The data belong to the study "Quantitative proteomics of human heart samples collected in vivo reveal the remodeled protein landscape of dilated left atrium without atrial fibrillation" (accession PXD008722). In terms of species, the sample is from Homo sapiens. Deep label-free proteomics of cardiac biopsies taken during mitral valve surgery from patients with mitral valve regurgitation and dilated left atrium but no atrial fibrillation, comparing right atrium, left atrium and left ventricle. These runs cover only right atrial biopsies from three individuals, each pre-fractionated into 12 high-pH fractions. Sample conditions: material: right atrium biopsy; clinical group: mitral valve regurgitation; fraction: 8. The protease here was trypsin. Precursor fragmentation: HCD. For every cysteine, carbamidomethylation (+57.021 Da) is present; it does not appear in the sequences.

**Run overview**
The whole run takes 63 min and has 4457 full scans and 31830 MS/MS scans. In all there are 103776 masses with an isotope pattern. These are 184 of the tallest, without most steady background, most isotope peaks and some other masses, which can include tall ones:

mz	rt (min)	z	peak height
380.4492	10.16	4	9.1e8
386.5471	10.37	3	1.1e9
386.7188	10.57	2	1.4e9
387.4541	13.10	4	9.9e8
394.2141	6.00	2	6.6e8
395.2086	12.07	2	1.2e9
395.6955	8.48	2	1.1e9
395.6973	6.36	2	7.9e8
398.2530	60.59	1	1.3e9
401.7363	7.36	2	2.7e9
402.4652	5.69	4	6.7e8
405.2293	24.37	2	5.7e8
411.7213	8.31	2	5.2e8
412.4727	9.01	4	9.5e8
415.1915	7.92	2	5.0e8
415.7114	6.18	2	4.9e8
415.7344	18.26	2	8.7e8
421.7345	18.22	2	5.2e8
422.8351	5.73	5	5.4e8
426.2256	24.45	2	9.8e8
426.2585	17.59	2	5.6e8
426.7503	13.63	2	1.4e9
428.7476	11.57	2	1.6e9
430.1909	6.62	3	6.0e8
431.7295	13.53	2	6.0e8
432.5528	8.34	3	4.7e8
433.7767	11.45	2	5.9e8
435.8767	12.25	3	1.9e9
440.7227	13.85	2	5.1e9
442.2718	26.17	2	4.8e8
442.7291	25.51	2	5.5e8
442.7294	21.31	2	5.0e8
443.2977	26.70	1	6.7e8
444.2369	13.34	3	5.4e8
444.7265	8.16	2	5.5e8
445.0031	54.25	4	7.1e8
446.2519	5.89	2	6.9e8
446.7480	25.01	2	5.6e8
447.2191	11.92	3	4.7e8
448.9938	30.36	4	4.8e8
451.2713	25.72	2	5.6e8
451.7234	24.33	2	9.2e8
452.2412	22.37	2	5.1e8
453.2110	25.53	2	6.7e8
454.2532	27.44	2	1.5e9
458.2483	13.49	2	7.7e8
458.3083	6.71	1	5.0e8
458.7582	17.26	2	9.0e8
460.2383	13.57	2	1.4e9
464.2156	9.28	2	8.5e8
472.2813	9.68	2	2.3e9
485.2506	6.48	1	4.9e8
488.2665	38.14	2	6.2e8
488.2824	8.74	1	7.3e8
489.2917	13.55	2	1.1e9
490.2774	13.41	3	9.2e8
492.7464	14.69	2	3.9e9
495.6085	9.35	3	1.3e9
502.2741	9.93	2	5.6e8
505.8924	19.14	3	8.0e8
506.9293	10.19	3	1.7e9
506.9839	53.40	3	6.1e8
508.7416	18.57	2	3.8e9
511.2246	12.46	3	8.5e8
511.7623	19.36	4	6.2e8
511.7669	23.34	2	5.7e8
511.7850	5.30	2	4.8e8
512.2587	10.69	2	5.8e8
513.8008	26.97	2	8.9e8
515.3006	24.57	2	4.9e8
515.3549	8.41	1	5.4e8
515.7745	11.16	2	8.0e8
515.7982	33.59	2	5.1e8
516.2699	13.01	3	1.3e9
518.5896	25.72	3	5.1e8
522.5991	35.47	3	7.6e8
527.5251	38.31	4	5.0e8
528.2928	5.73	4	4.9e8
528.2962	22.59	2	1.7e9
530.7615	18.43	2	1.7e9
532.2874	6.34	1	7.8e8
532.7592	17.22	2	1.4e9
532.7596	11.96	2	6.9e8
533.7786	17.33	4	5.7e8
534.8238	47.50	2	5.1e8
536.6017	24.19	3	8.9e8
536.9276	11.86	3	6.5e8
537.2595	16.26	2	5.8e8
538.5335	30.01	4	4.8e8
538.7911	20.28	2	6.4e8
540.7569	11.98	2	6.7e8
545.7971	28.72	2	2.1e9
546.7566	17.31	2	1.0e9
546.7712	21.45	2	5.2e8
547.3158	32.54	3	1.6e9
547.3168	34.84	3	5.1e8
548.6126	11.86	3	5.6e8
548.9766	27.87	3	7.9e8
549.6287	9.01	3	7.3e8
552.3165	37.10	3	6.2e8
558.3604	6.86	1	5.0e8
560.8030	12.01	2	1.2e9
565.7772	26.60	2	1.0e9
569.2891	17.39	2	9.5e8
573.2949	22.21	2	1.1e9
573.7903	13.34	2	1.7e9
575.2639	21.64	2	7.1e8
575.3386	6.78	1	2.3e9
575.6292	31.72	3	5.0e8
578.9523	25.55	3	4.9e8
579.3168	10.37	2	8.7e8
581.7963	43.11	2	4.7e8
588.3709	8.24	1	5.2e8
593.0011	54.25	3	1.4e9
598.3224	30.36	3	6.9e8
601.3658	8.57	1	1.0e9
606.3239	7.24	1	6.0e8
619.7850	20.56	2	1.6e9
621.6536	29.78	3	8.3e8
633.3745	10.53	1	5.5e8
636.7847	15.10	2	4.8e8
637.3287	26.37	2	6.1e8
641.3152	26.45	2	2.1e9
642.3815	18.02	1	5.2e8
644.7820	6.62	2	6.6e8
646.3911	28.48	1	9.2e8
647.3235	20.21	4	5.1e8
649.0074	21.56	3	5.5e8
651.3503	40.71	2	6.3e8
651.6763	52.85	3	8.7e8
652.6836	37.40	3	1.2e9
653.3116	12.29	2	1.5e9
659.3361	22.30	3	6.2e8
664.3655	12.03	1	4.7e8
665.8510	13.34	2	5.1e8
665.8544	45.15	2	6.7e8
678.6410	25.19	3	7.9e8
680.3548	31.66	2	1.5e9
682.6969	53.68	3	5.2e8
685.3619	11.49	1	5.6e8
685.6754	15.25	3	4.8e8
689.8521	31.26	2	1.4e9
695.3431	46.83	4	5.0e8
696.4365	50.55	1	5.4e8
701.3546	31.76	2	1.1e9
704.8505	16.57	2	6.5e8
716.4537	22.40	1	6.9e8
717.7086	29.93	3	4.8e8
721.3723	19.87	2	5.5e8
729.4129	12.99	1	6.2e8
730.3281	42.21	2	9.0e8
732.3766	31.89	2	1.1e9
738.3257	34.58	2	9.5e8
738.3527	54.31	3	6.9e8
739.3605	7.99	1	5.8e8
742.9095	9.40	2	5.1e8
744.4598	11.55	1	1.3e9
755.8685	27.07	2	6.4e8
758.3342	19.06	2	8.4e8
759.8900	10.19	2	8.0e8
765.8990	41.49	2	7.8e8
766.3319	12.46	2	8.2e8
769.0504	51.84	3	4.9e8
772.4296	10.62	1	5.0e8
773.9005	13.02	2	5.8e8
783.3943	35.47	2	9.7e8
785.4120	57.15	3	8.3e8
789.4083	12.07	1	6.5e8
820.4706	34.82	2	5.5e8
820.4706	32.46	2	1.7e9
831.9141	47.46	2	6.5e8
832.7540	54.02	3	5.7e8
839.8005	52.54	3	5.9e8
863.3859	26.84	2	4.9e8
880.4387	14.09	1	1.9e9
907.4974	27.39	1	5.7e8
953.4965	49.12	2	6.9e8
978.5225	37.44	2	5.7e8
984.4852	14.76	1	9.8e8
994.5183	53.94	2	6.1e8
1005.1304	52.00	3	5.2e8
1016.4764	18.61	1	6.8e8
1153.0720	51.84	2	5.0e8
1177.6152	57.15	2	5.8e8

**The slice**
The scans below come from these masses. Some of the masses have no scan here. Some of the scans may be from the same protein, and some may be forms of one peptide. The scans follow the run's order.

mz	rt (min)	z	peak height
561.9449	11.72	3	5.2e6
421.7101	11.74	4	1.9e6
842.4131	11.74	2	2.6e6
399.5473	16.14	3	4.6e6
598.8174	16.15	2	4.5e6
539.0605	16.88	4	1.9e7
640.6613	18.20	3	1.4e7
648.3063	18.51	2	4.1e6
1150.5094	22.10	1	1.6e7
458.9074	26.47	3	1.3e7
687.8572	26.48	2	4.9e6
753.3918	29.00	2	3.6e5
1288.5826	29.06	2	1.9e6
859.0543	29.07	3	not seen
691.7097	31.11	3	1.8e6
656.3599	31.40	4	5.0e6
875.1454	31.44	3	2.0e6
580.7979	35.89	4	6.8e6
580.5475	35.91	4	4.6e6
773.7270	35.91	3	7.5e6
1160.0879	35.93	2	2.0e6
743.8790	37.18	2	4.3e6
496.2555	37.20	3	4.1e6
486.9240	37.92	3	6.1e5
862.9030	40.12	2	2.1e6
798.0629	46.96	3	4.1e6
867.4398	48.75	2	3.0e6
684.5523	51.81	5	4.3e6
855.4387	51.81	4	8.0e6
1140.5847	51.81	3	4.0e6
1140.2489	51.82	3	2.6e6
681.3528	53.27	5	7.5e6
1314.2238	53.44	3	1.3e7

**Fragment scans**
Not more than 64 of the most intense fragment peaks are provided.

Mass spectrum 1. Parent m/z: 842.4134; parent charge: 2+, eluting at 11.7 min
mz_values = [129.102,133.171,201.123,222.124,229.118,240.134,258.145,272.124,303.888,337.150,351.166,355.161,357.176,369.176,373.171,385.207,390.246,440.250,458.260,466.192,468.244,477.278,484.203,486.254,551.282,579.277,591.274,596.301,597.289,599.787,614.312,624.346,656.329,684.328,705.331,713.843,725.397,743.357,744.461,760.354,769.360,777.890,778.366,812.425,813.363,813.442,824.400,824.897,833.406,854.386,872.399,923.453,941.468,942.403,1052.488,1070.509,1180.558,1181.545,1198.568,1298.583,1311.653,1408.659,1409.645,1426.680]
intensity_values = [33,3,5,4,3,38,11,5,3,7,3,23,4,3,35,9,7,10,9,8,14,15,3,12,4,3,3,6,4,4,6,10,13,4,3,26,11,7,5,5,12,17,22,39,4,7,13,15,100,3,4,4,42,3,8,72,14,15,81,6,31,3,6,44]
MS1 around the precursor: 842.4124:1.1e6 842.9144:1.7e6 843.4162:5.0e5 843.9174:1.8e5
Matched peaks:
mz,ion
129.102,y1-H2O
201.123,internal DI-CO
229.118,internal DI
240.134,b2-H2O
258.145,b2
355.161,b3-H2O
357.176,internal DIQ
373.171,b3
390.246,y3
458.260,a4
468.244,b4-H2O
477.278,y4
486.254,b4
591.274,y10-NH3++
596.301,b5-H2O
597.289,b5-NH3
599.787,y10++
614.312,b5
624.346,y5
656.329,y11++
705.331,y12-NH3++
713.843,y12++
725.397,y6
743.357,b6
760.354,b13-H2O++
769.360,b13++
777.890,y13++
812.425,y7
833.406,precursor-H2O++
854.386,b7-H2O
872.399,b7
923.453,y8-H2O
941.468,y8
942.403,b8-NH3
1070.509,y9
1180.558,y10-H2O
1181.545,y10-NH3
1198.568,y10
1311.653,y11
1408.659,y12-H2O
1409.645,y12-NH3
1426.680,y12
Likeliest peptide: EKDIQEESTFSSRK (prob. 99%)

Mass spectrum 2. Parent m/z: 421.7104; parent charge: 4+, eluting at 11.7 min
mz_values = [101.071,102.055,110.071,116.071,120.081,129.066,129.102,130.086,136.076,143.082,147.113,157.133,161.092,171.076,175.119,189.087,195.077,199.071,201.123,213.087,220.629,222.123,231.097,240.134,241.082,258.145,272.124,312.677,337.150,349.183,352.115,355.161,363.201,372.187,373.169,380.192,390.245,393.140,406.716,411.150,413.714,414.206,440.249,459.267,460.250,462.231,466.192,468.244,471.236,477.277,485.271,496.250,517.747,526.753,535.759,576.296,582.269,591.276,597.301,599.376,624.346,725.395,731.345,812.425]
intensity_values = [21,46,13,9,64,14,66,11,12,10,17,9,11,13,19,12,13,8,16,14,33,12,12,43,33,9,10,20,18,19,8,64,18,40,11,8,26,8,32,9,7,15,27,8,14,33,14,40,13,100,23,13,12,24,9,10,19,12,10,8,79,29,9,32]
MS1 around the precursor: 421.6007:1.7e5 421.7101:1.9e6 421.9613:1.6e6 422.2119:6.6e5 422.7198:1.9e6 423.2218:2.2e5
The same neutral mass as scan 1, at another charge and at about the same time. Shared peaks include that scan's b2, b3, y3, y4, y5, y6 and y7.
Matched peaks:
mz,ion
101.071,imm. Q
102.055,a1
120.081,imm. F
129.102,y1-H2O
130.086,y1-NH3
147.113,y1
161.092,internal ST-CO
171.076,internal ST-H2O
189.087,internal ST
240.134,b2-H2O
258.145,b2
312.677,y5++
355.161,b3-H2O
363.201,y6++
373.169,b3
390.245,y3
406.716,y7++
459.267,y4-H2O
460.250,y4-NH3
462.231,y8-H2O++
468.244,b4-H2O
471.236,y8++
477.277,y4
485.271,internal KDIQ
526.753,y9-H2O++
535.759,y9++
591.276,y10-NH3++
624.346,y5
725.395,y6
812.425,y7
Likeliest peptide: EKDIQEESTFSSRK (prob. 99%)

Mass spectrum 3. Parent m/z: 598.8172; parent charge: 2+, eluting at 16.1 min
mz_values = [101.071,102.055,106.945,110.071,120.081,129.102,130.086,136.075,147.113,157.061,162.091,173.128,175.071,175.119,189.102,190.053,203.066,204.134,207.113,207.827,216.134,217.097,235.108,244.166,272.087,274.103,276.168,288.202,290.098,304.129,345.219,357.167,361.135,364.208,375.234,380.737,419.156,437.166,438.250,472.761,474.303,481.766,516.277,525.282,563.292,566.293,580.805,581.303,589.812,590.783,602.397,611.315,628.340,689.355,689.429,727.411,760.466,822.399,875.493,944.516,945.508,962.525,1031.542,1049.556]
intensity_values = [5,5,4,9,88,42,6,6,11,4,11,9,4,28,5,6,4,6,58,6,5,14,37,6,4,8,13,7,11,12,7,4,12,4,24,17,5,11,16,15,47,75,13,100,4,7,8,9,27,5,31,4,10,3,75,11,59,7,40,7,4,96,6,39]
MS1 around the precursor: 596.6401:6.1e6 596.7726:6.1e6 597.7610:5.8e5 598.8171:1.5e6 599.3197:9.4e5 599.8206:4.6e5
Matched peaks:
mz,ion
120.081,imm. F
157.061,internal SS-H2O
175.071,internal SS
175.119,y1
203.066,internal SD
207.113,a2
216.134,internal SK
217.097,b2-H2O
235.108,b2
272.087,internal SSD-H2O
274.103,internal SDA
276.168,y2
290.098,internal SSD
304.129,b3-H2O
345.219,y6++
361.135,internal SSDA
375.234,y3
380.737,y7++
419.156,b4-H2O
437.166,b4
438.250,y8++
472.761,y9-H2O++
474.303,y4
481.766,y9++
516.277,y10-H2O++
525.282,y10++
589.812,precursor-H2O++
602.397,y5
689.429,y6
760.466,y7
822.399,b8
875.493,y8
944.516,y9-H2O
945.508,y9-NH3
962.525,y9
1031.542,y10-H2O
1049.556,y10
Likeliest peptide: FSSDASKVVTR (prob. 99%)

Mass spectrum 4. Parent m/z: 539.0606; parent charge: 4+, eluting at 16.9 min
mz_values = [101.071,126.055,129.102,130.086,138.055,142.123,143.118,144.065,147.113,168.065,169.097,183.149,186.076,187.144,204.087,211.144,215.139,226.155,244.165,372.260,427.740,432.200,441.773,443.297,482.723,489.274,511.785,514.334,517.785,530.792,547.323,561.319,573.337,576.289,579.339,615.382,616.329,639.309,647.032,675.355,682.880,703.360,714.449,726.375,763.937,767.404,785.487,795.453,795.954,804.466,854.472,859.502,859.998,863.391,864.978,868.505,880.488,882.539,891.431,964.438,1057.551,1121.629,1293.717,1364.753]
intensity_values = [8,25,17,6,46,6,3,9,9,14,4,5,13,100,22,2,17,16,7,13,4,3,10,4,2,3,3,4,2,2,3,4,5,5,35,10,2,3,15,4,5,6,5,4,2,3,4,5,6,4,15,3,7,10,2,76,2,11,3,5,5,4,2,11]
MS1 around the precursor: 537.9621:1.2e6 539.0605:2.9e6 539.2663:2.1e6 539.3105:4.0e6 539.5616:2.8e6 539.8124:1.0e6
Matched peaks: no assignments
Likeliest peptide: no reliable match

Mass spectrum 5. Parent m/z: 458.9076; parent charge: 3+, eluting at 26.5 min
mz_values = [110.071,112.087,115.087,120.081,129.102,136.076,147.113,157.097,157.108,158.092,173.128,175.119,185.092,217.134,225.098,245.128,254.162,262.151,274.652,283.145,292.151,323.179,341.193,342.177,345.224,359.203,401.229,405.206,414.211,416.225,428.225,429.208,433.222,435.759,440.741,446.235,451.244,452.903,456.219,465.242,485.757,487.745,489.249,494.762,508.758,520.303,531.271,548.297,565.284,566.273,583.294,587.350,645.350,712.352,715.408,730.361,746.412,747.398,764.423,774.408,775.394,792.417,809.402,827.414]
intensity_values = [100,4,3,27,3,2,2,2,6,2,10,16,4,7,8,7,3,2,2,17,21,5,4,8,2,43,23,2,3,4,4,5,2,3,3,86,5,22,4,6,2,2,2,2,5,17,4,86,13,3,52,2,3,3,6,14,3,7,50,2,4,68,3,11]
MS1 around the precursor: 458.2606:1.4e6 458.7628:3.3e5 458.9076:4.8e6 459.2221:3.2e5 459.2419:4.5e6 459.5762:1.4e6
Matched peaks:
mz,ion
110.071,imm. H
112.087,imm. R-NH3
120.081,imm. F
157.097,internal SP-CO
157.108,y1-H2O
158.092,y1-NH3
175.119,y1
185.092,internal SP
217.134,internal PF-CO
225.098,internal HS
245.128,internal PF
254.162,b2
262.151,y2
274.652,b4++
283.145,y5-H2O++
292.151,y5++
323.179,b5++
341.193,y3-H2O
342.177,y3-NH3
359.203,y3
401.229,b3
405.206,y7-H2O++
414.211,y7++
428.225,y4-H2O
429.208,y4-NH3
446.235,y4
452.903,precursor-H2O+++
465.242,b7++
487.745,y8++
489.249,internal PFFP
508.758,b8++
520.303,a4
531.271,b4-NH3
548.297,b4
565.284,y5-H2O
566.273,y5-NH3
583.294,y5
645.350,b5
712.352,y6-H2O
730.361,y6
764.423,a6
774.408,b6-H2O
775.394,b6-NH3
792.417,b6
809.402,y7-H2O
827.414,y7
Likeliest peptide: RPFFPFHSPSR (prob. 99%)

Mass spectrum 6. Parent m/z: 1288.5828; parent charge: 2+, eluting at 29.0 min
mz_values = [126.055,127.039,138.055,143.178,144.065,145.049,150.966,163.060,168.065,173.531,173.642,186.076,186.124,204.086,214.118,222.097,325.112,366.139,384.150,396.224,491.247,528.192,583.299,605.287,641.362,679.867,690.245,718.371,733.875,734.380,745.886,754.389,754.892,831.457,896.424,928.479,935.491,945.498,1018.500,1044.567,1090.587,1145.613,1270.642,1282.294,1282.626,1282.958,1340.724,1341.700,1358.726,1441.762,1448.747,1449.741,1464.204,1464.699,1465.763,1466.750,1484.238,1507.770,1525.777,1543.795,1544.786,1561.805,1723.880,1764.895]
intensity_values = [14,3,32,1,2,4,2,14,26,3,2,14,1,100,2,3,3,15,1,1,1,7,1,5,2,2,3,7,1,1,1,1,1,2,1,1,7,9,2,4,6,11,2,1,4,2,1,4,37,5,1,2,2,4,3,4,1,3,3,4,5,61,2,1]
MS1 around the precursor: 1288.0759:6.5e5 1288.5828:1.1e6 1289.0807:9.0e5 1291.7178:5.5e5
Matched peaks:
mz,ion
138.055,ox HexNAc fragment
144.065,ox HexNAc fragment
168.065,ox HexNAc-2H2O
186.076,ox HexNAc-H2O
186.124,a2
204.086,ox HexNAc
214.118,b2
366.139,ox HexHexNAc
396.224,b4-H2O
491.247,y4
528.192,ox Hex2HexNAc
605.287,y5
641.362,b6
679.867,Y0++
718.371,y6
831.457,y7
928.479,y8-NH3
945.498,y8
1044.567,y9
1145.613,y10
1358.726,Y0
1561.805,Y1
1764.895,Y2
Likeliest peptide: N[Glycan:HexNAc2Hex5]VTVNILNDQTK picked at isotope +1 (prob. 90%)

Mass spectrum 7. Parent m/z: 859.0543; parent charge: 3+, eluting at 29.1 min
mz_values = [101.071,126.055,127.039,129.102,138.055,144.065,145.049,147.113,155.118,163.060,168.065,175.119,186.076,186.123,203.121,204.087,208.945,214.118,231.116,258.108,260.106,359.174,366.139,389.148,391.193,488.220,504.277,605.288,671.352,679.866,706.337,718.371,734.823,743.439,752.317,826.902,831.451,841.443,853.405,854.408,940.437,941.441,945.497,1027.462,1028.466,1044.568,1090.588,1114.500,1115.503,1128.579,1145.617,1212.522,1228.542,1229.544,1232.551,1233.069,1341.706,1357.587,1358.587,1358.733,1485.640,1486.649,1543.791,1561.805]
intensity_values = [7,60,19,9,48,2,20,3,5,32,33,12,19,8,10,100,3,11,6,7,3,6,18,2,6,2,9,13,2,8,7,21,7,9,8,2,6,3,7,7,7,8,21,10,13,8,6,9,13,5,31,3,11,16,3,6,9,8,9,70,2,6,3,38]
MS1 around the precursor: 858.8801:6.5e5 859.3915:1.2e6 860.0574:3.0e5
Matched peaks:
mz,ion
101.071,imm. Q
129.102,y1-H2O
138.055,ox HexNAc fragment
144.065,ox HexNAc fragment
147.113,y1
168.065,ox HexNAc-2H2O
186.076,ox HexNAc-H2O
186.123,a2
204.087,ox HexNAc
214.118,b2
366.139,ox HexHexNAc
605.288,y5
679.866,Y0++
718.371,y6
831.451,y7
945.497,y8
1044.568,y9
1128.579,y10-NH3
1145.617,y10
1358.733,Y0
1561.805,Y1
Likeliest peptide: N[Glycan:HexNAc2Hex5]VTVNILNDQTK (prob. 90%)

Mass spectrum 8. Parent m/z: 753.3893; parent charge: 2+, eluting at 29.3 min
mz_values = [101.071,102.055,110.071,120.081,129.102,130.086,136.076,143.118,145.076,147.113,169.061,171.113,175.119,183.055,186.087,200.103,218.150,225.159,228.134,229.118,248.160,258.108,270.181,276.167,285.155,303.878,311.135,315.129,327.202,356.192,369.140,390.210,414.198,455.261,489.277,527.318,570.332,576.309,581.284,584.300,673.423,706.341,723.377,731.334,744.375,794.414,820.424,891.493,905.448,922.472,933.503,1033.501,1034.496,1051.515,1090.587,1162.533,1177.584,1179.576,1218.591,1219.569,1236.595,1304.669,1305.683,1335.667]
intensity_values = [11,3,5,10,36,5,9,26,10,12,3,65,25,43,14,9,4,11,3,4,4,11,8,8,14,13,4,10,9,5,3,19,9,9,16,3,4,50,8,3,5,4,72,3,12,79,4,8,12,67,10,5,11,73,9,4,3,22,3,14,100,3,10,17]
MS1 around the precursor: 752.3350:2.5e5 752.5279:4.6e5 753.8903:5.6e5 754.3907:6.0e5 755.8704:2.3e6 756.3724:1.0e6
Matched peaks:
mz,ion
101.071,imm. Q
102.055,imm. E
120.081,imm. F
143.118,a2
171.113,b2
175.119,y1
186.087,internal GQ
200.103,internal QA
228.134,internal AVG
258.108,internal QE
270.181,b3
276.167,y2
285.155,internal VGQ
315.129,internal GQE
327.202,b4
356.192,internal AVGQ
390.210,y3
414.198,internal VGQE
455.261,b5
489.277,y4
576.309,y5
581.284,y10-H2O++
584.300,b6
723.377,y6
744.375,precursor-H2O++
794.414,y7
905.448,y8-NH3
922.472,y8
1033.501,y9-H2O
1034.496,y9-NH3
1051.515,y9
1179.576,y10
1218.591,y11-H2O
1219.569,y11-NH3
1236.595,y11
1335.667,y12
Likeliest peptide: VAVGQEQAFSVNTR (prob. 99%)

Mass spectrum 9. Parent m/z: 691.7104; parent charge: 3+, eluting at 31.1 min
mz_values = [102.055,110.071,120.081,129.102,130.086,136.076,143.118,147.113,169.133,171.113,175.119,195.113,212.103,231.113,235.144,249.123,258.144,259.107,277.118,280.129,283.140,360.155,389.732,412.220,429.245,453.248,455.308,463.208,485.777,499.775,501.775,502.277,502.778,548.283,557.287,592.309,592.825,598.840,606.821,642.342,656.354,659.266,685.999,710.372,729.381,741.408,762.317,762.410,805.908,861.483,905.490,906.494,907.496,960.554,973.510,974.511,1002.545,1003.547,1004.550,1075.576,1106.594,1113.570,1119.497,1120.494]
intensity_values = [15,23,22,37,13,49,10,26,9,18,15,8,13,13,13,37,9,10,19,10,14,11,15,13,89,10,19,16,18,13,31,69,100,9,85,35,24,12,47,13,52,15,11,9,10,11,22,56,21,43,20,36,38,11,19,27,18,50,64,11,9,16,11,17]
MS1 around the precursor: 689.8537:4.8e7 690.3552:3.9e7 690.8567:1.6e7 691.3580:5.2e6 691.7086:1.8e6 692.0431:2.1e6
Matched peaks:
mz,ion
102.055,imm. E
129.102,y1-H2O
130.086,y1-NH3
136.076,imm. Y
147.113,y1
283.140,internal PNA
389.732,b7++
412.220,y4-NH3
429.245,y4
455.308,b4
499.775,b9++
548.283,b10-H2O++
557.287,b10++
592.309,y5
606.821,b11++
656.354,b12++
659.266,internal PPEGYD
741.408,b14++
762.410,y7
861.483,y8
960.554,y9
1075.576,y10
1113.570,b10
Likeliest peptide: ARVKPPEGYDVVAVYPNAK (prob. 99%)

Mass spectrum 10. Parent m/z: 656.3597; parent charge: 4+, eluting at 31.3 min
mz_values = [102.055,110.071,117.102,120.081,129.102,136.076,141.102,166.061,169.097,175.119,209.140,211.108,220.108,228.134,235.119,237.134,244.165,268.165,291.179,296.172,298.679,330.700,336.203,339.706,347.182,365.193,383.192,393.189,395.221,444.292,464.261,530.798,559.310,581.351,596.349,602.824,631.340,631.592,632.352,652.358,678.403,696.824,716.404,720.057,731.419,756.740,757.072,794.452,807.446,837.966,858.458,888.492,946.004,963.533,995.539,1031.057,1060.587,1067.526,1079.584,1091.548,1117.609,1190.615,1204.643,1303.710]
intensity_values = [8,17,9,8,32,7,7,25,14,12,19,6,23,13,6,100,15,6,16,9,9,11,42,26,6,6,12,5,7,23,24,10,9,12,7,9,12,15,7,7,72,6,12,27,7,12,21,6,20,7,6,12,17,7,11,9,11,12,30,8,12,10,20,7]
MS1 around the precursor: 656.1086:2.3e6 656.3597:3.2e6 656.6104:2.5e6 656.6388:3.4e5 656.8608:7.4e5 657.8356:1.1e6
Matched peaks:
mz,ion
102.055,imm. E
110.071,imm. H
141.102,internal PA-CO
169.097,internal PA
175.119,y1
209.140,a2
228.134,internal VQ
235.119,internal PH
237.134,b2
268.165,internal PAV
291.179,y5++
336.203,b3
339.706,y6++
365.193,internal HVQ
383.192,internal PAVD
395.221,y7-H2O++
444.292,y4
464.261,b4
530.798,y10++
559.310,y11++
581.351,y5
602.824,y12++
631.340,y25++++
631.592,y25++++ iso1
632.352,b6
652.358,y13++
678.403,y6
716.404,y14++
720.057,y22+++
731.419,b7
794.452,y16++
807.446,y7
837.966,y17++
858.458,b18++
888.492,y18++
946.004,y19++
963.533,y9
995.539,y20++
1031.057,y21++
1060.587,y10
1079.584,y22++
1091.548,b11
1117.609,y11
1190.615,b12
1204.643,y12
1303.710,y13
Likeliest peptide: VHVQPAVDTSGVKVSGPGVEPHGVLR picked at isotope +1 (prob. 99%)

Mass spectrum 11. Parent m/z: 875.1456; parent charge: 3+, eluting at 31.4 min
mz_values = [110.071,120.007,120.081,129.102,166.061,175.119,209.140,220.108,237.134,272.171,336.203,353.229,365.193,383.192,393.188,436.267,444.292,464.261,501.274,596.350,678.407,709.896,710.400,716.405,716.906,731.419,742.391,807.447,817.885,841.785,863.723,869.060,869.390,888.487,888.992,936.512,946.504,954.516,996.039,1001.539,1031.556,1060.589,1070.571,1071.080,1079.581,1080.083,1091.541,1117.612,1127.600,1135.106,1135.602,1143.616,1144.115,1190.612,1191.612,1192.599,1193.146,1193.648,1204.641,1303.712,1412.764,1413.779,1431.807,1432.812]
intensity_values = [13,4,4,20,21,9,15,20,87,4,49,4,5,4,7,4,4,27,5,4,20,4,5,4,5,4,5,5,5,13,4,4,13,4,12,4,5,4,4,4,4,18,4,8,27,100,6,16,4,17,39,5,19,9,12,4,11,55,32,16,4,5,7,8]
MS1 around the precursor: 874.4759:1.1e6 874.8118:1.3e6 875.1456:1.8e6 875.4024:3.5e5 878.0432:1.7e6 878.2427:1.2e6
Matched peaks:
mz,ion
110.071,imm. H
175.119,y1
209.140,a2
237.134,b2
336.203,b3
365.193,internal HVQ
383.192,internal PAVD
436.267,a4
444.292,y4
464.261,b4
678.407,y6
716.405,y14++
716.906,y14++ iso1
731.419,b7
807.447,y7
888.487,y18++
888.992,y18++ iso1
946.504,y9-NH3
1060.589,y10
1070.571,y22-H2O++
1071.080,y22-NH3++
1079.581,y22++
1080.083,y22++ iso1
1091.541,b11
1117.612,y11
1135.106,y23-NH3++
1135.602,y23-NH3++ iso1
1143.616,y23++
1144.115,y23++ iso1
1190.612,b12
1191.612,b12 iso1
1193.146,y24++
1193.648,y24++ iso1
1204.641,y12
1303.712,y13
1431.807,y14
1432.812,y14 iso1
Likeliest peptide: VHVQPAVDTSGVKVSGPGVEPHGVLR picked at isotope +2 (prob. 99%)

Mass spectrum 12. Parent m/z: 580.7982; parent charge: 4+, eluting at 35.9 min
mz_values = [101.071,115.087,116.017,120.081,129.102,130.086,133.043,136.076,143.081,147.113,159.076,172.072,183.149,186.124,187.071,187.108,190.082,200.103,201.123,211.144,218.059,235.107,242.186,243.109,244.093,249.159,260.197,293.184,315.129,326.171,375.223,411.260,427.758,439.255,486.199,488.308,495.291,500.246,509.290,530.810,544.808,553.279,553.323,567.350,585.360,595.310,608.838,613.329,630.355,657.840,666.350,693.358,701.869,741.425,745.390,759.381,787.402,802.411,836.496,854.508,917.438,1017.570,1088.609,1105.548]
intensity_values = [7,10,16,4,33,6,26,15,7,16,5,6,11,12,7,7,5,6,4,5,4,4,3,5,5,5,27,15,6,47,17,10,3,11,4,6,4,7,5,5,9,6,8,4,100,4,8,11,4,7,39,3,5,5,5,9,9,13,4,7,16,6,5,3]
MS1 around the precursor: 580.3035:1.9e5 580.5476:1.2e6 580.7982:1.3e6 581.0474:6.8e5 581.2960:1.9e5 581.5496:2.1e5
Matched peaks:
mz,ion
101.071,imm. Q
115.087,a2
129.102,y1-H2O
130.086,y1-NH3
133.043,imm. C(cam)
136.076,imm. Y
143.081,b2
147.113,y1
159.076,internal DA-CO
183.149,internal PI-CO
186.124,internal GK
187.071,internal DA
200.103,b3
211.144,internal PI
218.059,internal GC
235.107,internal YA
242.186,y2-H2O
244.093,internal QD
260.197,y2
293.184,y5++
315.129,internal AQD
326.171,internal PID
375.223,y3
427.758,b9++
439.255,internal PIDI
486.199,internal CPID
488.308,y4
500.246,b6
509.290,b10++
544.808,b11++
567.350,y5-H2O
585.360,y5
608.838,b12++
613.329,b7
657.840,b13-NH3++
666.350,b13++
693.358,b14-NH3++
701.869,b14++
741.425,b8
745.390,y6
759.381,b15++
802.411,y7
836.496,b9-H2O
854.508,b9
917.438,y8
1017.570,b10
1088.609,b11
Likeliest peptide: AAGKGDLKLYAQDADGCPIDIK picked at isotope +1 (prob. 99%)

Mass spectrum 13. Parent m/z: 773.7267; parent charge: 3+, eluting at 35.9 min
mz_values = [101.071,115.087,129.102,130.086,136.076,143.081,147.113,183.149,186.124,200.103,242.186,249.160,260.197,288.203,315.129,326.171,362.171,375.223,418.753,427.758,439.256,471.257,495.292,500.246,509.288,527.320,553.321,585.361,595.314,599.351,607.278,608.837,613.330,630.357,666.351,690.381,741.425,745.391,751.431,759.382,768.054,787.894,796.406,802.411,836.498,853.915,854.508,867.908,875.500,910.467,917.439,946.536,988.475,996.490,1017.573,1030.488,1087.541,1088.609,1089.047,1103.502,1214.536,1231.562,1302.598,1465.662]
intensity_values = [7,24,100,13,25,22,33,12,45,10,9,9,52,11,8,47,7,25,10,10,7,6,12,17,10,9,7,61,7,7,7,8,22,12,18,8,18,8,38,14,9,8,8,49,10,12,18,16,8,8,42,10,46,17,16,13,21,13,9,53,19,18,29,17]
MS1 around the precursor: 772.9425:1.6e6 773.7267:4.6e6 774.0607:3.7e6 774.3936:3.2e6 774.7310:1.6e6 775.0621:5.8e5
Matched peaks:
mz,ion
101.071,imm. Q
115.087,a2
129.102,y1-H2O
130.086,y1-NH3
136.076,imm. Y
143.081,b2
147.113,y1
186.124,internal GK
200.103,b3
242.186,y2-H2O
260.197,y2
315.129,internal AQD
326.171,internal PID
375.223,y3
418.753,b9-H2O++
427.758,b9++
439.256,internal PIDI
500.246,b6
509.288,b10++
585.361,y5
595.314,b7-H2O
607.278,y11-H2O++
608.837,b12++
613.330,b7
666.351,b13++
741.425,b8
745.391,y6
759.382,b15++
768.054,precursor-NH3+++
787.894,b16++
802.411,y7
836.498,b9-H2O
854.508,b9
867.908,b17++
910.467,y16++
917.439,y8
988.475,y9
996.490,y18++
1017.573,b10
1030.488,b20++
1088.609,b11
1089.047,y20++
1103.502,y10
1214.536,y11-NH3
1231.562,y11
1302.598,y12
1465.662,y13
Likeliest peptide: AAGKGDLKLYAQDADGCPIDIK (prob. 99%)

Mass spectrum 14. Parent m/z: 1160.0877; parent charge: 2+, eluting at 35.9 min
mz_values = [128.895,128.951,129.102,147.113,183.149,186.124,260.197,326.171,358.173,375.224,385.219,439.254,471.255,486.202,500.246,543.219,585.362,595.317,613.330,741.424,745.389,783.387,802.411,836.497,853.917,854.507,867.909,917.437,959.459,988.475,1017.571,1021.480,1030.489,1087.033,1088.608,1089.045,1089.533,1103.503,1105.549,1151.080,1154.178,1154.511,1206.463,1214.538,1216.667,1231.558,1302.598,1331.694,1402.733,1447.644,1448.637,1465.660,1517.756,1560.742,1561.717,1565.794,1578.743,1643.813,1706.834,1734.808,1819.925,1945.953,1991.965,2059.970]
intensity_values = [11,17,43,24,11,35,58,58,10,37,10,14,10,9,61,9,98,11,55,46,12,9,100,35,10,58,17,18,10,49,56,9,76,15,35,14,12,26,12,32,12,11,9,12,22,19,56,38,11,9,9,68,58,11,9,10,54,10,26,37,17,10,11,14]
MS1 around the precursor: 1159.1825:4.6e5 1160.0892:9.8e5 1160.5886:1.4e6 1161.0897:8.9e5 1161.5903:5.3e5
The same neutral mass as scan 13, in a different charge state and at about the same time. Recurring here: scan 13's y7, y8, y9, y10, y11, y12, y13 and y20++.
Matched peaks:
mz,ion
129.102,y1-H2O
147.113,y1
186.124,internal GK
260.197,y2
326.171,internal PID
358.173,internal GKGD
375.224,y3
385.219,b5
439.254,internal PIDI
486.202,internal CPID
500.246,b6
585.362,y5
595.317,b7-H2O
613.330,b7
741.424,b8
745.389,y6
802.411,y7
836.497,b9-H2O
853.917,y15++
854.507,b9
867.909,b17++
917.437,y8
959.459,y17-NH3++
988.475,y9
1017.571,b10
1021.480,b20-H2O++
1030.489,b20++
1087.033,b21++
1088.608,b11
1089.045,y20++
1103.503,y10
1151.080,precursor-H2O++
1214.538,y11-NH3
1216.667,b12
1231.558,y11
1302.598,y12
1331.694,b13
1402.733,b14
1447.644,y13-H2O
1448.637,y13-NH3
1465.660,y13
1517.756,b15
1560.742,y14-H2O
1561.717,y14-NH3
1578.743,y14
1706.834,y15
1734.808,b17
1819.925,y16
1991.965,y18
2059.970,b20
Likeliest peptide: AAGKGDLKLYAQDADGCPIDIK (prob. 99%)

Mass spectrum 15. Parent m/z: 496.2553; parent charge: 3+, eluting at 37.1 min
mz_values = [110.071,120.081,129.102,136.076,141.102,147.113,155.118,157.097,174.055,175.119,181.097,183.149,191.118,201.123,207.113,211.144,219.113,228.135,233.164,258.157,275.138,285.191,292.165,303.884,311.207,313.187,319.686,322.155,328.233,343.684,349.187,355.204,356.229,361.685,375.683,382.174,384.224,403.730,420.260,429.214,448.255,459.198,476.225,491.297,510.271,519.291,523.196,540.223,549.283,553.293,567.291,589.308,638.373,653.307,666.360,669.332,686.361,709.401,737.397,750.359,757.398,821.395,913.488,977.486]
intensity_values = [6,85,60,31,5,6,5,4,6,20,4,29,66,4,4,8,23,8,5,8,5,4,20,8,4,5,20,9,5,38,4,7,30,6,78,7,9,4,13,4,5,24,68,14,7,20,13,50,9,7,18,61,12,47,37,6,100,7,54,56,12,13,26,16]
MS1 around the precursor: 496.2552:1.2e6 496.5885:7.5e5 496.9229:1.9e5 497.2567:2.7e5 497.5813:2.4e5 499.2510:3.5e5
Matched peaks:
mz,ion
120.081,imm. F
129.102,internal GV-CO
136.076,imm. Y
157.097,internal GV
175.119,y1
183.149,internal PL-CO
191.118,a2
211.144,internal PL
219.113,b2
228.135,internal GVA
258.157,y2-CH4SO
285.191,internal KGV
292.165,internal YK
322.155,y2
343.684,y5-CH4SO++
349.187,internal YKG
356.229,internal KGVA
375.683,y5++
382.174,b3
429.214,internal PLW[Dioxidation]
448.255,internal YKGV
476.225,y3-CH4SO
510.271,b4
523.196,y3-NH3
540.223,y3
549.283,b5-H2O
553.293,y9++
567.291,b5
589.308,y4-CH4SO
653.307,y4
666.360,b6
686.361,y5-CH4SO
709.401,a7
737.397,b7
750.359,y5
757.398,y6-CH4SO
821.395,y6
913.488,y8-CH4SO
977.486,y8
Likeliest peptide: AFYKGVAPLW[Dioxidation]M[Oxidation]R (prob. 90%)

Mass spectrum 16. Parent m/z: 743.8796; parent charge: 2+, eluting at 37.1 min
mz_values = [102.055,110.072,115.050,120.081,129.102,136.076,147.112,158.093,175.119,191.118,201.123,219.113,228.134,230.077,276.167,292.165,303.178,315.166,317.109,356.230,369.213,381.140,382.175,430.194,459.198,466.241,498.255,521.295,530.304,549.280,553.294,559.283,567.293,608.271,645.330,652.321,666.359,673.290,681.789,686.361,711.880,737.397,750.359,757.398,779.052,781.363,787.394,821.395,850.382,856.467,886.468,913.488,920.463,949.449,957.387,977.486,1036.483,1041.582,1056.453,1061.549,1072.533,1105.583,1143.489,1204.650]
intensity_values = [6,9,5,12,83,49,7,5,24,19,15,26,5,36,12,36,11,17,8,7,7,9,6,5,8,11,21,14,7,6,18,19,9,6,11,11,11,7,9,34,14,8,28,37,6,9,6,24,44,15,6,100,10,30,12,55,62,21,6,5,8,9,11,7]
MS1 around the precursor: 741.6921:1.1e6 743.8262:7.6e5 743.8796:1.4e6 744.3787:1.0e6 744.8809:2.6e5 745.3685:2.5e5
Same neutral mass as scan 15, at another charge and at about the same time. The peaks in common include that scan's b5, b6, b7, y1, y5, y6, y8 and y9++.
Matched peaks:
mz,ion
120.081,imm. F
136.076,imm. Y
158.093,y1-NH3
175.119,y1
191.118,a2
219.113,b2
228.134,internal GVA
356.230,internal KGVA
382.175,b3
521.295,y9-CH4SO++
549.280,b5-H2O
553.294,y9++
567.293,b5
666.359,b6
686.361,y5-CH4SO
711.880,precursor-CH4SO++
737.397,b7
750.359,y5
757.398,y6-CH4SO
821.395,y6
856.467,y7-CH4SO
913.488,y8-CH4SO
920.463,y7
977.486,y8
1041.582,y9-CH4SO
1105.583,y9
1204.650,y10-CH4SO
Likeliest peptide: AFYKGVAPLW[Dioxidation]M[Oxidation]R (prob. 85%)

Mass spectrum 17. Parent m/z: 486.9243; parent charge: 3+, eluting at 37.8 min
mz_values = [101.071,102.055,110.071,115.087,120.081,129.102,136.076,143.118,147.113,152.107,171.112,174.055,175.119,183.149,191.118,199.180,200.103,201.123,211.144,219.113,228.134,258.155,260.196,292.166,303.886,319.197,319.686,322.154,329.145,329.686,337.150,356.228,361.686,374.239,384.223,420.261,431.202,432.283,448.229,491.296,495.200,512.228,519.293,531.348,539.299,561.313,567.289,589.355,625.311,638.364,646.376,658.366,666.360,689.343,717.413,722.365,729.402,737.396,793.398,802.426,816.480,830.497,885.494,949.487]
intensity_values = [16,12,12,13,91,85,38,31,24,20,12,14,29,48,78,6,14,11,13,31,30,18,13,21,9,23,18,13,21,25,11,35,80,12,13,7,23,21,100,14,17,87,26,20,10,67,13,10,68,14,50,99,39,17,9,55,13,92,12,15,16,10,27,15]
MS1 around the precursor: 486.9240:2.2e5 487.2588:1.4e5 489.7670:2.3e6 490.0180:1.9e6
Relative to scan 15, this peptide measures about 27.99 Da lighter. Shared peaks include that scan's b2, b5, b6, b7, y1 and y2. Shifted by that mass, divided by the ion's charge: scan 15's y3 to 512.228, y4 to 625.311, y5 to 722.365, y5++ to 361.686, y6 to 793.398.
Matched peaks:
mz,ion
120.081,imm. F
136.076,imm. Y
143.118,internal VA-CO
171.112,internal VA
175.119,y1
183.149,internal PL-CO
191.118,a2
211.144,internal PL
219.113,b2
228.134,internal GVA
258.155,y2-CH4SO
292.166,internal YK
322.154,y2
329.686,y5-CH4SO++
356.228,internal KGVA
361.686,y5++
448.229,y3-CH4SO
495.200,y3-NH3
512.228,y3
539.299,y9++
561.313,y4-CH4SO
567.289,b5
625.311,y4
638.364,a6
658.366,y5-CH4SO
666.360,b6
722.365,y5
729.402,y6-CH4SO
737.396,b7
793.398,y6
885.494,y8-CH4SO
949.487,y8
Likeliest peptide: AFYKGVAPLW[Trp->Kynurenin]M[Oxidation]R (prob. 90%)

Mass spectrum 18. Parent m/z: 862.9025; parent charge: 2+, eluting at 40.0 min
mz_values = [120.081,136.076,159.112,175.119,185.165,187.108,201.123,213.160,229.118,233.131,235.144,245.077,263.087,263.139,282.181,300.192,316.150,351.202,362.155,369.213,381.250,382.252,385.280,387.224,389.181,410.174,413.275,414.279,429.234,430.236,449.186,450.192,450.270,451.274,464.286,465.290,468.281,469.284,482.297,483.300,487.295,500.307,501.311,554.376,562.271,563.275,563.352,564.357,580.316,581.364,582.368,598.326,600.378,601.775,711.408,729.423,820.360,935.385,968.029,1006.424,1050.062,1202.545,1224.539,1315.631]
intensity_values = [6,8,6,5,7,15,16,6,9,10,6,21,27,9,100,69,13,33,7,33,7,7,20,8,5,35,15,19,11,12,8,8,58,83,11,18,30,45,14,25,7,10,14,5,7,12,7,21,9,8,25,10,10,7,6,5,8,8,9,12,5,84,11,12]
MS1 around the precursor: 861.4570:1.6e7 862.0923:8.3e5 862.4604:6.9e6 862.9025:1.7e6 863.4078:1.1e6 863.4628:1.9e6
Matched peaks:
mz,ion
136.076,imm. Y
175.119,y1
235.144,a2
263.139,b2
410.174,b3
601.775,y10++
820.360,y6
935.385,y7
1006.424,y8
1202.545,y10
1315.631,y11
Likeliest peptide: YVM[Oxidation]LPVADQDQ[Deamidated]CIR (prob. 50%); YVM[Oxidation]LPVADQ[Deamidated]DQCIR (prob. 45%)

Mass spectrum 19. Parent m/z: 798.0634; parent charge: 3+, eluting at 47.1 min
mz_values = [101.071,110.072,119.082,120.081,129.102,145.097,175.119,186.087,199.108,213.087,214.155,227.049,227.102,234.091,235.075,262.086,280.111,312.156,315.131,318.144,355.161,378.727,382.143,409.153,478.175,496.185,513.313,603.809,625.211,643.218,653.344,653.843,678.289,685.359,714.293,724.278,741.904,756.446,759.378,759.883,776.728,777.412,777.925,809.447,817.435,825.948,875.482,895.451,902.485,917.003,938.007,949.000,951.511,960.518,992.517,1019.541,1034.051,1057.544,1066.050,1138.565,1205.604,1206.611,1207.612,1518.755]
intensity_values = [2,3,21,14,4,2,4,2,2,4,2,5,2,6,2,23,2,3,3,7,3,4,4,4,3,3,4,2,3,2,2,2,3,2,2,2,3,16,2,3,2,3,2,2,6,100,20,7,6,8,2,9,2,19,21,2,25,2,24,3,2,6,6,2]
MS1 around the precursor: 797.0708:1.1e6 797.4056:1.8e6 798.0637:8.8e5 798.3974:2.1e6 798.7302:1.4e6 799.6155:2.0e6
Matched peaks:
mz,ion
101.071,imm. Q
120.081,imm. F
175.119,y1
234.091,a2
235.075,internal SM[Oxidation]
262.086,b2
378.727,y6++
382.143,internal FSM[Oxidation]
409.153,b3
478.175,b4-H2O
496.185,b4
513.313,y4
625.211,b5-H2O
643.218,b5
678.289,b6-CH4SO
685.359,y11++
724.278,b6-H2O
741.904,y12++
756.446,y6
776.728,precursor-CH4SO+++
817.435,y14-NH3++
825.948,y14++
875.482,y15++
917.003,y16-CH4SO++
949.000,y16++
960.518,y17-CH4SO++
992.517,y17++
1034.051,y18-CH4SO++
1057.544,y18-NH3++
1066.050,y18++
Likeliest peptide: TCFSM[Oxidation]VPALQQELDSRPQLR (prob. 99%)

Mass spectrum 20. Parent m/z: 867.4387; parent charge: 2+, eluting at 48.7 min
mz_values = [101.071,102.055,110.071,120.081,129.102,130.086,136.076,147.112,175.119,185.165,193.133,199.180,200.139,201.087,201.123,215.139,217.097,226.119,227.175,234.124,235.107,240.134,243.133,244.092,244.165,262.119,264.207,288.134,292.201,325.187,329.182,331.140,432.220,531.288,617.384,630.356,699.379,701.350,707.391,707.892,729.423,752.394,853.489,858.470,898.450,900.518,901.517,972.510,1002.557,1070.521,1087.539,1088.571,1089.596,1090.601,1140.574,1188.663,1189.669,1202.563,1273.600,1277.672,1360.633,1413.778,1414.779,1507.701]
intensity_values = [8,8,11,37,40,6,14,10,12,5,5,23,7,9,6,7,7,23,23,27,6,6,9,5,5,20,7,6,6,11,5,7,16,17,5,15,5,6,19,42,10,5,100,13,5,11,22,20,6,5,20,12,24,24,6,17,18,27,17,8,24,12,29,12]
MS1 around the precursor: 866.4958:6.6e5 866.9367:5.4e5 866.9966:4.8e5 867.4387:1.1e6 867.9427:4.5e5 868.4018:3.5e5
Matched peaks:
mz,ion
102.055,imm. E
120.081,imm. F
175.119,y1
199.180,a2
227.175,b2
432.220,y4
531.288,y5
630.356,y6
729.423,y7
858.470,y8
972.510,y9
1087.539,y10
1202.563,y11
1273.600,y12
1360.633,y13
1507.701,y14
Likeliest peptide: LLFSADN[Deamidated]NEVVVGAER (prob. 95%)

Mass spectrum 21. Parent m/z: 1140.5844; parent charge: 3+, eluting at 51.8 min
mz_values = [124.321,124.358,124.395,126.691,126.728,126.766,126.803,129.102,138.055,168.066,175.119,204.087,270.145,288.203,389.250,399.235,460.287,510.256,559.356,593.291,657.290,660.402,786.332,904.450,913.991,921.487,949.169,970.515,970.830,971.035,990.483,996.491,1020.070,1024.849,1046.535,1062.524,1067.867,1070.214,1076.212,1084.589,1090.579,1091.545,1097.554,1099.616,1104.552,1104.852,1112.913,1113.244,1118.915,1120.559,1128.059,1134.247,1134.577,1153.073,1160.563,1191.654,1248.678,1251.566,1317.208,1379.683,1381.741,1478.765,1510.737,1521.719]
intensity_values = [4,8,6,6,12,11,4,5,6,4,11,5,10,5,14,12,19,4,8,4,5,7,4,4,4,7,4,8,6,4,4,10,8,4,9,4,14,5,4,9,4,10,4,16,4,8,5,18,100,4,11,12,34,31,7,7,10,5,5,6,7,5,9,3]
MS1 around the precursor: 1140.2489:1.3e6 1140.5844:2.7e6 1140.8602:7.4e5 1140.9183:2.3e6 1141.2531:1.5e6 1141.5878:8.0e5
Matched peaks:
mz,ion
129.102,y1-H2O
399.235,b3
510.256,y4
593.291,y5-CH4SO
657.290,y5
786.332,y6
913.991,b15++
1020.070,b17++
1084.589,b18++
1099.616,b9
1118.915,precursor-CH4SO+++
1134.247,precursor-H2O+++
1134.577,precursor-NH3+++
1160.563,y19++
1191.654,b20++
1248.678,b21++
1251.566,y10
1317.208,b22++
Likeliest peptide: LERPVIYIDQTRENVLVETLNHEM[Oxidation]YEAK picked at isotope +1 (prob. 90%)

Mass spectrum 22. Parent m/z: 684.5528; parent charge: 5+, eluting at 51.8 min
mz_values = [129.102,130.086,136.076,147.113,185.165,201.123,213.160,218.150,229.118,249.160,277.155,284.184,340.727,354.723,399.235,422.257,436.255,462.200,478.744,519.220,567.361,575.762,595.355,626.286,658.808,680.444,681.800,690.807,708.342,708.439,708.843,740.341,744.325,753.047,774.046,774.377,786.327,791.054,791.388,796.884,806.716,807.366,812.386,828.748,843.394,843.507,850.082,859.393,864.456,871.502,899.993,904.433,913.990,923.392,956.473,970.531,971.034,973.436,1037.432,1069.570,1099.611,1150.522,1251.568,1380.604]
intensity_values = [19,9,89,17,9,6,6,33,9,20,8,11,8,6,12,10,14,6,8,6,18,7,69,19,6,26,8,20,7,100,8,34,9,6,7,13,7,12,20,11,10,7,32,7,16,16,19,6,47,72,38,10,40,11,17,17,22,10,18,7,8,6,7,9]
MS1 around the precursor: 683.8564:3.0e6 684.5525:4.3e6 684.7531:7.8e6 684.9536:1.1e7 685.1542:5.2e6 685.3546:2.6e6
Matched peaks:
mz,ion
129.102,y1-H2O
130.086,y1-NH3
136.076,imm. Y
147.113,y1
185.165,internal VI-CO
201.123,y2-NH3
213.160,internal VI
218.150,y2
229.118,internal ID
249.160,internal IY-CO
277.155,internal IY
354.723,b6++
399.235,b3
436.255,b7++
462.200,y7++
519.220,y8++
567.361,a5
575.762,y9++
595.355,b5
626.286,y10++
658.808,y11-CH4SO++
680.444,a6
681.800,y11-H2O++
690.807,y11++
708.342,y12-CH4SO++
708.439,b6
708.843,y12-CH4SO++ iso1
740.341,y12++
774.046,y19+++
774.377,y19+++ iso1
786.327,y6
796.884,y13++
812.386,y20+++
843.507,a7
850.082,y21+++
859.393,y7-CH4SO
864.456,b14++
871.502,b7
904.433,y22+++
913.990,b15++
923.392,y7
970.531,b16++
971.034,b16++ iso1
973.436,y8-CH4SO
1037.432,y8
1099.611,b9
1150.522,y9
1251.568,y10
1380.604,y11
Likeliest peptide: LERPVIYIDQTRENVLVETLNHEM[Oxidation]YEAK (prob. 99%)

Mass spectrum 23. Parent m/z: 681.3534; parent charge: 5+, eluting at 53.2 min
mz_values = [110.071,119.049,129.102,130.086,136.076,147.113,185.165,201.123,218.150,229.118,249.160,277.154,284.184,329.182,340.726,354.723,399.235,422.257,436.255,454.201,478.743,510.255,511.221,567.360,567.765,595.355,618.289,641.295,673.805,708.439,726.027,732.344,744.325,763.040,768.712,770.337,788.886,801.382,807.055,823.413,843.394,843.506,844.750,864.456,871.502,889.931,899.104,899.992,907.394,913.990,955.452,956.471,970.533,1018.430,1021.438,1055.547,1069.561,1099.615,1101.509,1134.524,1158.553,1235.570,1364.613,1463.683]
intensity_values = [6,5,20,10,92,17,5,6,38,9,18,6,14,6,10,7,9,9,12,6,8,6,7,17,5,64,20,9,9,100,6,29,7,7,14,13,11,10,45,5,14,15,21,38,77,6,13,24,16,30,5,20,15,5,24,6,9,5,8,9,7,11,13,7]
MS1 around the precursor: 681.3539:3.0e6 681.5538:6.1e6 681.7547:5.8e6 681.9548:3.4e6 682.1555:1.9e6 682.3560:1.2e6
Compared with scan 22, this peptide measures about 16.00 Da lighter. Shared peaks include scan 22's b7, b7++, b9, b14++, b15++, b16++, y1 and y2. Shifted by that mass, divided by the ion's charge: that scan's y6 to 770.337, y7 to 907.394, y7++ to 454.201, y8 to 1021.438, y8++ to 511.221.
Matched peaks:
mz,ion
110.071,imm. H
129.102,y1-H2O
130.086,y1-NH3
136.076,imm. Y
147.113,y1
201.123,y2-NH3
218.150,y2
229.118,internal ID
249.160,internal IY-CO
277.154,internal IY
329.182,y3-H2O
354.723,b6++
399.235,b3
436.255,b7++
454.201,y7++
510.255,y4
511.221,y8++
567.360,a5
567.765,y9++
595.355,b5
618.289,y10++
641.295,y5
673.805,y11-H2O++
708.439,b6
726.027,y18+++
732.344,y12++
768.712,y19+++
770.337,y6
788.886,y13++
807.055,y20+++
843.506,a7
844.750,y21+++
864.456,b14++
871.502,b7
899.104,y22+++
907.394,y7
913.990,b15++
970.533,b16++
1021.438,y8
1099.615,b9
1134.524,y9
1235.570,y10
1364.613,y11
1463.683,y12
Likeliest peptide: LERPVIYIDQTRENVLVETLNHEMYEAK (prob. 99%)

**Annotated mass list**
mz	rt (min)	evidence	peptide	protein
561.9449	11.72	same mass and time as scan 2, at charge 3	EKDIQEESTFSSRK	LRPPRC
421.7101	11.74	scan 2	EKDIQEESTFSSRK	LRPPRC
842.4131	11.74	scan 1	EKDIQEESTFSSRK	LRPPRC
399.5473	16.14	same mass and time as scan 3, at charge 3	FSSDASKVVTR	FLNC
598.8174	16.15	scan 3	FSSDASKVVTR	FLNC
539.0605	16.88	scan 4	unknown	-
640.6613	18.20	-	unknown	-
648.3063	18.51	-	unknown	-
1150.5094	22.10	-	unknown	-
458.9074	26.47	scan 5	RPFFPFHSPSR	CRYAB
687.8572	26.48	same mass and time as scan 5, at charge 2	RPFFPFHSPSR	CRYAB
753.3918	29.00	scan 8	VAVGQEQAFSVNTR	FLNC
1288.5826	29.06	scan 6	N[Glycan:HexNAc2Hex5]VTVNILNDQTK picked at isotope +1	SGCD
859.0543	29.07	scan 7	N[Glycan:HexNAc2Hex5]VTVNILNDQTK	SGCD
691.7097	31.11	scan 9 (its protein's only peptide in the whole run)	ARVKPPEGYDVVAVYPNAK	PDLIM4 (rests on one peptide)
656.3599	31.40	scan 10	VHVQPAVDTSGVKVSGPGVEPHGVLR picked at isotope +1	FLNC
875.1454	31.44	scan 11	VHVQPAVDTSGVKVSGPGVEPHGVLR picked at isotope +2	FLNC
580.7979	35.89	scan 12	AAGKGDLKLYAQDADGCPIDIK picked at isotope +1	FLNC
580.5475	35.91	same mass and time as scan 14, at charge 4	AAGKGDLKLYAQDADGCPIDIK	FLNC
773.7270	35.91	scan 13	AAGKGDLKLYAQDADGCPIDIK	FLNC
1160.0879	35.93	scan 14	AAGKGDLKLYAQDADGCPIDIK	FLNC
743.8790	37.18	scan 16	AFYKGVAPLW[Dioxidation]M[Oxidation]R	SLC25A3
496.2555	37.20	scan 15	AFYKGVAPLW[Dioxidation]M[Oxidation]R	SLC25A3
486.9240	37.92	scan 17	AFYKGVAPLW[Trp->Kynurenin]M[Oxidation]R	SLC25A3
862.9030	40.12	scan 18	YVM[Oxidation]LPVADQDQ[Deamidated]CIR (site uncertain)	HP
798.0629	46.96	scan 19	TCFSM[Oxidation]VPALQQELDSRPQLR	ISOC2
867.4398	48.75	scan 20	LLFSADN[Deamidated]NEVVVGAER	SGCD
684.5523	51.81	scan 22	LERPVIYIDQTRENVLVETLNHEM[Oxidation]YEAK	MAOB
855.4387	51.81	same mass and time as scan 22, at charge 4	LERPVIYIDQTRENVLVETLNHEM[Oxidation]YEAK	MAOB
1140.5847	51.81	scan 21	LERPVIYIDQTRENVLVETLNHEM[Oxidation]YEAK picked at isotope +1	MAOB
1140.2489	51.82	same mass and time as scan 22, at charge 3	LERPVIYIDQTRENVLVETLNHEM[Oxidation]YEAK	MAOB
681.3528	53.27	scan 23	LERPVIYIDQTRENVLVETLNHEMYEAK	MAOB
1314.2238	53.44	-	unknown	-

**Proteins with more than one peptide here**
- Scans 3, 8, 10, 11, 12, 13 and 14: 4 peptides of Filamin-C (FLNC, Q14315). These scans cover residues 696-717, 978-991, 1242-1267 and 2631-2641 of its 2725 residues.
- Scans 6, 7 and 20: 2 peptides of Delta-sarcoglycan (SGCD, Q92629). These scans cover residues 108-119 and 147-162 of its 289 residues.